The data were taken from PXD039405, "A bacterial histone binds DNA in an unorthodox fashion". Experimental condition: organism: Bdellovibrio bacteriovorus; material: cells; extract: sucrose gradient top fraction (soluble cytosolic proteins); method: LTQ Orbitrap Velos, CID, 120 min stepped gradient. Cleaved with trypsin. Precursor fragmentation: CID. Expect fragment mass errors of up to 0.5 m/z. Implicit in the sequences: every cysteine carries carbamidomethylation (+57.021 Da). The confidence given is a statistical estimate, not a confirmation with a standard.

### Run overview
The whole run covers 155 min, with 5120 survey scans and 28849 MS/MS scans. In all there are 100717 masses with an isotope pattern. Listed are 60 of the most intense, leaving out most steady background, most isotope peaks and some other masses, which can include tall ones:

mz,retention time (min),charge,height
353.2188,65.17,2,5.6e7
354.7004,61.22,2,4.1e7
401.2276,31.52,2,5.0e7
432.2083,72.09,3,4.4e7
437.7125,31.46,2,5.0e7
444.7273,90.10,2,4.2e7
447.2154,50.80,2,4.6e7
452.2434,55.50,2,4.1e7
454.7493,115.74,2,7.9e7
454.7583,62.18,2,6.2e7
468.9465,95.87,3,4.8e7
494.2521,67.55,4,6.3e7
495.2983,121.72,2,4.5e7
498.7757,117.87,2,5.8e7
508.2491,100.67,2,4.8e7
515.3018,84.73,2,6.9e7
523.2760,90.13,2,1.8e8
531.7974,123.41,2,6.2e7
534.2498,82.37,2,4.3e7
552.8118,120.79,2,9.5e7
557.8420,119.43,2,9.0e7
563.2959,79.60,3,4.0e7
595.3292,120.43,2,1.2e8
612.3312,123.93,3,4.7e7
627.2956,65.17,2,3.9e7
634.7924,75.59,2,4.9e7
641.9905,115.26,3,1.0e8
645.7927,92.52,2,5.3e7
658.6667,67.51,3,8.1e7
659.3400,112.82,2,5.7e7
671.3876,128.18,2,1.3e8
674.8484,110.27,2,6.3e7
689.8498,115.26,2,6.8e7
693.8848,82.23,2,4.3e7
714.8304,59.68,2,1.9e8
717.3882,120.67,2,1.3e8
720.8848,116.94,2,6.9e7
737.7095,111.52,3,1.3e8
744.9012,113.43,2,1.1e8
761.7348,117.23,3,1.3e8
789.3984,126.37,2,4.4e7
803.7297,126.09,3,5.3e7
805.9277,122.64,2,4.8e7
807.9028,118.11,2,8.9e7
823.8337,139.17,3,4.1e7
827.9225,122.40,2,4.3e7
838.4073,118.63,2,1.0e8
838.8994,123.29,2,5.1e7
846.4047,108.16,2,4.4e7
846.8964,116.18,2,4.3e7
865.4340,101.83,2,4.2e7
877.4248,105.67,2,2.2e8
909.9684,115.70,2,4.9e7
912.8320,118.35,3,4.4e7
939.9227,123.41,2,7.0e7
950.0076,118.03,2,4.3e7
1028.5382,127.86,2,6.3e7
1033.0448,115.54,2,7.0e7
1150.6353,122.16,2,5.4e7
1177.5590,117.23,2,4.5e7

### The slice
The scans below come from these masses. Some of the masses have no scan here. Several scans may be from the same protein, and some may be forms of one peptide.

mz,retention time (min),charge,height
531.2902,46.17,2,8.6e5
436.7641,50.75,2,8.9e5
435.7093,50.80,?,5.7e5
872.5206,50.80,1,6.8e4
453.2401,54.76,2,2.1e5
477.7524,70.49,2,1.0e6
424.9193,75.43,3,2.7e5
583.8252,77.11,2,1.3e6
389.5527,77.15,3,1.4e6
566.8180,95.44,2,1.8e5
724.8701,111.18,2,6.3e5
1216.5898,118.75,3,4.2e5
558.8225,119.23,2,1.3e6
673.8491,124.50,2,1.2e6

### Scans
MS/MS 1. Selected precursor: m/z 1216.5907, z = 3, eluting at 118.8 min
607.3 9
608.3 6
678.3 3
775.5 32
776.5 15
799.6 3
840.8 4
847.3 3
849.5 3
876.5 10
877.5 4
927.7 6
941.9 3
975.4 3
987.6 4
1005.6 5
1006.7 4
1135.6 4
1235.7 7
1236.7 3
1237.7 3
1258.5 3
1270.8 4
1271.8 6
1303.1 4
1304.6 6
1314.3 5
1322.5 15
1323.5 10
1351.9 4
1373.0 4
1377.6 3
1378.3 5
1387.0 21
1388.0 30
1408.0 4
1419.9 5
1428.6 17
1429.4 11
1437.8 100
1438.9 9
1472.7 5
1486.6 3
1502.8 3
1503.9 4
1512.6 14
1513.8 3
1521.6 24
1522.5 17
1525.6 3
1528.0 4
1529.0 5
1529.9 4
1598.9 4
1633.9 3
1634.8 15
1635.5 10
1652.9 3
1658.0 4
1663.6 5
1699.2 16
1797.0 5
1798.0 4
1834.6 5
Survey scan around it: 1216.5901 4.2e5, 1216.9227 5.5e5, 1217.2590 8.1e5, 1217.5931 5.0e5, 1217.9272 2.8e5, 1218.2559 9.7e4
What it could be:
* LINIDEKDETVTGVAVVAEDETATEETPAPEGAPH, 90%
Protein: DNA gyrase subunit A (gyrA, Q6MRR7)
Interpreted peaks:
607.3  y6
678.3  y7
775.5  y8
776.5  y8 13C
849.5  b16++
876.5  y9
877.5  y9 13C
987.6  y10-H2O
1005.6  y10
1006.7  y10 13C
1235.7  y12
1236.7  y12 13C
1270.8  b11
1322.5  b25++
1387.0  b26++
1512.6  b29-H2O++ or b29-NH3++
1521.6  b29++
1528.0  b14
1598.9  b15
1797.0  b17
1798.0  b17 13C

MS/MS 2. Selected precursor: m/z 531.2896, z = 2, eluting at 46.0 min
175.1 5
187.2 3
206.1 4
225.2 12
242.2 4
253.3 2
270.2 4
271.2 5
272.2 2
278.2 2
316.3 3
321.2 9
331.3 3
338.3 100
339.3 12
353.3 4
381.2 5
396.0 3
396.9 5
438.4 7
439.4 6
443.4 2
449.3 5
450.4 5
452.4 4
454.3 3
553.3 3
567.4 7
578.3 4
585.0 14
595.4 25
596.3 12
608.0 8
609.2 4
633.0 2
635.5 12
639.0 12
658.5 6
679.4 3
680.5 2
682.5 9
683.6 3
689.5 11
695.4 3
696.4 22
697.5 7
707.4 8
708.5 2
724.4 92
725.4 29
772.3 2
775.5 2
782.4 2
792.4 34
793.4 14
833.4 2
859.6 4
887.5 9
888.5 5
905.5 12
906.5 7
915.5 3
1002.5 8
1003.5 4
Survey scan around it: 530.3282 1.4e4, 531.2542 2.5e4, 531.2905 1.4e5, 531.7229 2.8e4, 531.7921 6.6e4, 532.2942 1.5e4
What it could be:
* RIPVEEYR, 99%
Protein: DNA gyrase subunit A (gyrA, Q6MRR7)
Interpreted peaks:
175.1  y1
242.2  a2
253.3  b2-NH3
270.2  b2
321.2  y2-NH3
338.3  y2
438.4  a4
567.4  a5
595.4  b5
596.3  y4
695.4  y5
696.4  a6
707.4  b6-NH3
708.5  b6-NH3 13C
724.4  b6
725.4  b6 13C
775.5  y6-NH3
792.4  y6
793.4  y6 13C
887.5  b7
905.5  y7
906.5  y7 13C

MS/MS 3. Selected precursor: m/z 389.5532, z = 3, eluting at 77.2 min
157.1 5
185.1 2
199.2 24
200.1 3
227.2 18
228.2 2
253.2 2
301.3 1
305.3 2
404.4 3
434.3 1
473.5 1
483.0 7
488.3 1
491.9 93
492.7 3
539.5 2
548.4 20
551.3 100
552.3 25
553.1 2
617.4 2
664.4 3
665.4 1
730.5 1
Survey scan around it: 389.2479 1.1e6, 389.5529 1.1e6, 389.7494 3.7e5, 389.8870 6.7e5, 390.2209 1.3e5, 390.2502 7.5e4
What it could be:
* ALDHIEEVIK, 99%
Protein: DNA gyrase subunit A (gyrA, Q6MRR7)
Interpreted peaks:
157.1  a2
185.1  b2
483.0  y8-H2O++
491.9  y8++
539.5  y9-H2O++
548.4  y9++
617.4  y5
730.5  y6

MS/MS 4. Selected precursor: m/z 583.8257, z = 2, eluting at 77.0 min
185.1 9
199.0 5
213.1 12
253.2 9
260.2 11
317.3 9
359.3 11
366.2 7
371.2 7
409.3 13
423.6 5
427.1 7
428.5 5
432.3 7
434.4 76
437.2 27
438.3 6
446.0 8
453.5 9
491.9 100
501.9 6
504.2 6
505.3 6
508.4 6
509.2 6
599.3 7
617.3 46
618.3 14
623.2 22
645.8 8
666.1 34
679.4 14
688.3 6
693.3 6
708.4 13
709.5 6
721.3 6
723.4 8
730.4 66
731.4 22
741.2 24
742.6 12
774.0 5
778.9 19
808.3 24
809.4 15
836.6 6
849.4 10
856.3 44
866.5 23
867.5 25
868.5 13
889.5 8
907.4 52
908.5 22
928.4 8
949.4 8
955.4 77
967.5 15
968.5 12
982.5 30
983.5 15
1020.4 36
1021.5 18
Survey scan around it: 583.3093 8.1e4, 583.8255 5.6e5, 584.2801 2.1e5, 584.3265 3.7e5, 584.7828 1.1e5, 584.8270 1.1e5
The same neutral mass as scan 3, in a different charge state and at about the same time. Recurring here: scan 3's b2, y5, y6 and y8++.
What it could be:
* ALDHIEEVIK, 99%
Protein: DNA gyrase subunit A (gyrA, Q6MRR7)
Interpreted peaks:
185.1  b2
260.2  y2
359.3  y3
409.3  a4
434.4  y7++
437.2  b4
438.3  b4 13C
491.9  y8++
599.3  y5-H2O
617.3  y5
618.3  y5 13C
679.4  b6
730.4  y6
731.4  y6 13C
808.3  b7
809.4  b7 13C
867.5  y7
868.5  y7 13C
889.5  b8-H2O
907.4  b8
908.5  b8 13C
982.5  y8
983.5  y8 13C
1020.4  b9
1021.5  b9 13C

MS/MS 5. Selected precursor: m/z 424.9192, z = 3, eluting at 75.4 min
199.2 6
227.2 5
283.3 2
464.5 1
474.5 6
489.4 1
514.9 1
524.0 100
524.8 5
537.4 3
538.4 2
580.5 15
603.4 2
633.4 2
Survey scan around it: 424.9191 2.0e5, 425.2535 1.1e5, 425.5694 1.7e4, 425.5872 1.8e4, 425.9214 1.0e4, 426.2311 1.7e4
What it could be:
* IIVSELEDVKK, 90%
Protein: DNA gyrase subunit A (gyrA, Q6MRR7)
Interpreted peaks:
199.2  a2
227.2  b2
474.5  y8++
524.0  y9++
580.5  y10++

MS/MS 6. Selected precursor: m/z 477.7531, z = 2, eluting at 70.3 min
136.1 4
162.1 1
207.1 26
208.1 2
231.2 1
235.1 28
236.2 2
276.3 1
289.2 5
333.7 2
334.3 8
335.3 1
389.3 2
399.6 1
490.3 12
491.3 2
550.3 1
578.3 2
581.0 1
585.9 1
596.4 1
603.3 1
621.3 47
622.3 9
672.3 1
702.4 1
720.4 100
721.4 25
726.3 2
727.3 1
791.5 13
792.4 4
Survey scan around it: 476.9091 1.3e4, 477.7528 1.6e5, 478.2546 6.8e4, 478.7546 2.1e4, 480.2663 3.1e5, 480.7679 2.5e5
What it could be:
* YAVMLTEK, 99%
Protein: DNA gyrase subunit A (gyrA, Q6MRR7)
Interpreted peaks:
207.1  a2
235.1  b2
334.3  b3
490.3  y4
491.3  y4 13C
578.3  b5
621.3  y5
622.3  y5 13C
720.4  y6
721.4  y6 13C
791.5  y7
792.4  y7 13C

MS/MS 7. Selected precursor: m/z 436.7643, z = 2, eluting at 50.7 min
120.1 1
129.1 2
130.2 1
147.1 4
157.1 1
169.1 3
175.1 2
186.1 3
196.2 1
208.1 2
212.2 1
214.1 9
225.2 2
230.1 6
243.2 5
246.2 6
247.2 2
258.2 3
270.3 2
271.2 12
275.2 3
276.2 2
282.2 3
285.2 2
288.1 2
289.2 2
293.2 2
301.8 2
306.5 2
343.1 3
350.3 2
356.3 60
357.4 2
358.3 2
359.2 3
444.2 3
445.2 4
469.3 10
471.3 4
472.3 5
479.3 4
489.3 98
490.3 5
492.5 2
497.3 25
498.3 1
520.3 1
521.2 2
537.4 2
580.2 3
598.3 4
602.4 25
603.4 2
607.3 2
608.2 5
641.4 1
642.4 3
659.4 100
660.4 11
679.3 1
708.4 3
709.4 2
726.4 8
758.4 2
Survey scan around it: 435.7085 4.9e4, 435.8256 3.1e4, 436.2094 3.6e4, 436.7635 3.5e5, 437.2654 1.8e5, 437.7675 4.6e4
What it could be:
* GGVGIITQK, 99%
Protein: DNA gyrase subunit A (gyrA, Q6MRR7)
Interpreted peaks:
147.1  y1
186.1  a3
214.1  b3
243.2  a4
258.2  y2-NH3
271.2  b4
275.2  y2
356.3  a5
359.2  y3-NH3
469.3  a6
471.3  y4-H2O
472.3  y4-NH3
479.3  b6-H2O
489.3  y4
490.3  y4 13C
497.3  b6
498.3  b6 13C
598.3  b7
602.4  y5
603.4  y5 13C
642.4  y6-NH3
659.4  y6
660.4  y6 13C
708.4  b8-H2O
726.4  b8
758.4  y7

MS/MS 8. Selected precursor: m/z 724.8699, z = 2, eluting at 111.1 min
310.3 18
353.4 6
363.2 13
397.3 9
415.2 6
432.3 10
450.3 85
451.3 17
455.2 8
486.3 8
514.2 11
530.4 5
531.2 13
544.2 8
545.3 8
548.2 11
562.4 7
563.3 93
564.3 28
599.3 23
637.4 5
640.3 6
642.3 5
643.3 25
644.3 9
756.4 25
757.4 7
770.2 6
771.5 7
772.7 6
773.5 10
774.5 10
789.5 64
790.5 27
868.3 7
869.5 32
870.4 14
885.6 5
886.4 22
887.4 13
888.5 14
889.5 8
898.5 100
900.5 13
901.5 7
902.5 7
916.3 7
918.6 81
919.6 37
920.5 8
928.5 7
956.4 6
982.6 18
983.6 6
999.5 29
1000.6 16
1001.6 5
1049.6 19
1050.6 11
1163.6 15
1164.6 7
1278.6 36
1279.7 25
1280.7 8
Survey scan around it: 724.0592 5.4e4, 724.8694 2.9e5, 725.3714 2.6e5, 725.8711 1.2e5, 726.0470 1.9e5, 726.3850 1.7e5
What it could be:
* VADNMELILSTDK, 99%
Protein: DNA gyrase subunit A (gyrA, Q6MRR7)
Interpreted peaks:
363.2  y3
432.3  y4-H2O
450.3  y4
451.3  y4 13C
514.2  b5-NH3
531.2  b5
563.3  y5
564.3  y5 13C
642.3  b6-H2O
643.3  b6-NH3
644.3  b6-NH3 13C
756.4  b7-NH3
757.4  b7-NH3 13C
771.5  y7-H2O
773.5  b7
789.5  y7
790.5  y7 13C
869.5  b8-NH3
870.4  b8-NH3 13C
886.4  b8
887.4  b8 13C
900.5  y8-H2O
918.6  y8
919.6  y8 13C
982.6  b9-NH3
983.6  b9-NH3 13C
999.5  b9
1000.6  b9 13C
1049.6  y9
1050.6  y9 13C
1163.6  y10
1164.6  y10 13C
1278.6  y11
1279.7  y11 13C

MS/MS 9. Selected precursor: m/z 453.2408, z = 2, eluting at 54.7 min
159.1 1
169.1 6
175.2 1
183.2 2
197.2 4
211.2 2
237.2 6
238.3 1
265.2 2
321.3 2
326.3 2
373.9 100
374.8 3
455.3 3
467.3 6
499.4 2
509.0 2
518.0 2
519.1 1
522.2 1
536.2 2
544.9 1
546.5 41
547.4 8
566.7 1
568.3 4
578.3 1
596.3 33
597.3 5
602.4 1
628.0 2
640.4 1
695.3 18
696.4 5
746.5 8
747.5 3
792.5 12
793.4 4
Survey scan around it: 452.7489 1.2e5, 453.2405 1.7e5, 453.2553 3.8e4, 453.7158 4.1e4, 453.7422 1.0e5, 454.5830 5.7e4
Relative to scan 2, the neutral mass is about 156.10 Da lighter. Shared peaks include that scan's y1, y4, y5 and y6. Shifted by that mass: that scan's b6 to 568.3 (b5 here).
What it could be:
* IPVEEYR, 99%
Protein: DNA gyrase subunit A (gyrA, Q6MRR7)
Interpreted peaks:
175.2  y1
183.2  a2
211.2  b2
321.3  y2-NH3
467.3  y3
568.3  b5
596.3  y4
597.3  y4 13C
695.3  y5
696.4  y5 13C
792.5  y6
793.4  y6 13C

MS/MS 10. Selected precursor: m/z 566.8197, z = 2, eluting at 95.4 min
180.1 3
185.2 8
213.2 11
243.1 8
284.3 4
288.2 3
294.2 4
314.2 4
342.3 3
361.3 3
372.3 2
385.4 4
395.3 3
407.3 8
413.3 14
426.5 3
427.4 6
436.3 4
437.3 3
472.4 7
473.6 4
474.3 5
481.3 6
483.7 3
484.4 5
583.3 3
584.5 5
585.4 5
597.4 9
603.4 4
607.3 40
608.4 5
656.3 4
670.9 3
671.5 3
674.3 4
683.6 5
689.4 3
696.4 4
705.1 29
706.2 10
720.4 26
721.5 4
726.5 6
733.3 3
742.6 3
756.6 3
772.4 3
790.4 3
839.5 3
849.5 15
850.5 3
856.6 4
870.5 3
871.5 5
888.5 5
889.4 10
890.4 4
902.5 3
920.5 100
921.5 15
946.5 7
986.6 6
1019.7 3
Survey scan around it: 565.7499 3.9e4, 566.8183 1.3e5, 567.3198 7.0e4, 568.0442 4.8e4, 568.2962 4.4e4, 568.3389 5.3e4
What it could be:
* IVAELAELM(ox)K, 99%
Protein: DNA gyrase subunit A (gyrA, Q6MRR7)
Interpreted peaks:
185.2  a2
213.2  b2
284.3  b3
294.2  y2
385.4  a4
395.3  b4-H2O
407.3  y3
413.3  b4
597.4  b6
607.3  y5
608.4  y5 13C
720.4  y6
721.5  y6 13C
726.5  b7
839.5  b8
849.5  y7
850.5  y7 13C
902.5  y8-H2O
920.5  y8
921.5  y8 13C
986.6  b9
1019.7  y9

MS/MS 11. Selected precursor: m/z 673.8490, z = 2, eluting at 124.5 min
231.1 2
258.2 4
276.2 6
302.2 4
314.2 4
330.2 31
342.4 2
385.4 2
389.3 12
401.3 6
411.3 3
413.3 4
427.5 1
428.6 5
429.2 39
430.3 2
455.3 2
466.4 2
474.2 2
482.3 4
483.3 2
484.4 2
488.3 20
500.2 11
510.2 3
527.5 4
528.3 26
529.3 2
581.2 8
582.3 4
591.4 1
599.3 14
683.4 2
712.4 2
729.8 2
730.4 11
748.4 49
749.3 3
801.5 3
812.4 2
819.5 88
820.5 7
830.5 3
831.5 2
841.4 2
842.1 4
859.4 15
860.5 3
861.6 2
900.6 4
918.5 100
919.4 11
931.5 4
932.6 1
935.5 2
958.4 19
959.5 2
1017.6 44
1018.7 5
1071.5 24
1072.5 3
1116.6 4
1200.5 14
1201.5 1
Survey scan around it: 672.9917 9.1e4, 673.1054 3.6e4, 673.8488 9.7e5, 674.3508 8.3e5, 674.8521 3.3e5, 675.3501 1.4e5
What it could be:
* DDVVVAMEVLEK, 99%
Protein: DNA gyrase subunit A (gyrA, Q6MRR7)
Interpreted peaks:
258.2  y2-H2O
276.2  y2
302.2  a3
330.2  b3
389.3  y3
401.3  a4
411.3  b4-H2O
429.2  b4
430.3  b4 13C
488.3  y4
500.2  a5
510.2  b5-H2O
528.3  b5
529.3  b5 13C
581.2  b6-H2O
599.3  b6
712.4  b7-H2O
730.4  b7 or y6-H2O
748.4  y6
749.3  y6 13C
801.5  y7-H2O
819.5  y7
820.5  y7 13C
841.4  b8-H2O
859.4  b8
860.5  b8 13C
900.6  y8-H2O
918.5  y8
919.4  y8 13C
958.4  b9
959.5  b9 13C
1017.6  y9
1018.7  y9 13C
1071.5  b10
1072.5  b10 13C
1116.6  y10
1200.5  b11
1201.5  b11 13C

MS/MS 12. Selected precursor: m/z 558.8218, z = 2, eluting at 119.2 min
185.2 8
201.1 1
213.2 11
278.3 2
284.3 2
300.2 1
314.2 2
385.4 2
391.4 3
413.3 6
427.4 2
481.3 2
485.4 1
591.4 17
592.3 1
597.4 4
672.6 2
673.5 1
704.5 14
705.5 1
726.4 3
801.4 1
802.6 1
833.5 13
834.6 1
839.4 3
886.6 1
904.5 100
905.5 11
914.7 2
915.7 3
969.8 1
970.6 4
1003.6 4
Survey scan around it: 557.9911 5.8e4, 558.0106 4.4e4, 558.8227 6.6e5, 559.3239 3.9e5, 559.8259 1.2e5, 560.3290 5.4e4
Against scan 10, the neutral mass is about 16.00 Da lighter. Recurring here: that scan's b2, b3, b4, b6, b7 and b8. Moved by the same mass: that scan's b9 to 970.6, y3 to 391.4, y5 to 591.4, y6 to 704.5, y7 to 833.5.
What it could be:
* IVAELAELMK, 99%
Protein: DNA gyrase subunit A (gyrA, Q6MRR7)
Interpreted peaks:
185.2  a2
213.2  b2
284.3  b3
391.4  y3
413.3  b4
591.4  y5
592.3  y5 13C
597.4  b6
704.5  y6
705.5  y6 13C
726.4  b7
833.5  y7
834.6  y7 13C
839.4  b8
904.5  y8
905.5  y8 13C
970.6  b9
1003.6  y9

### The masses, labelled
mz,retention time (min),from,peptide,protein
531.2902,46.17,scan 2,RIPVEEYR,gyrA
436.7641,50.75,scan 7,GGVGIITQK,gyrA
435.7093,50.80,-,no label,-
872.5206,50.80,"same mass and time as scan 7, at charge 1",GGVGIITQK,gyrA
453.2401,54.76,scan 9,IPVEEYR,gyrA
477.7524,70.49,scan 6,YAVMLTEK,gyrA
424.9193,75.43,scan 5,IIVSELEDVKK,gyrA
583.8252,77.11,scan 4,ALDHIEEVIK,gyrA
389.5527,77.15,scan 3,ALDHIEEVIK,gyrA
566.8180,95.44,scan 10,IVAELAELM(ox)K,gyrA
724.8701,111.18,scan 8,VADNMELILSTDK,gyrA
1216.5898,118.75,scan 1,LINIDEKDETVTGVAVVAEDETATEETPAPEGAPH,gyrA
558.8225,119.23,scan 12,IVAELAELMK,gyrA
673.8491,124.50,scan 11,DDVVVAMEVLEK,gyrA

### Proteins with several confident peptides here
- Scans 1, 2, 3, 4, 5, 6, 7, 8, 9, 10, 11 and 12: 10 peptides of DNA gyrase subunit A (gyrA, Q6MRR7). These scans cover residues 387-396, 441-450, 468-478, 518-525, 612-619, 696-707, 736-744, 758-770 and 793-827 of its 827 residues.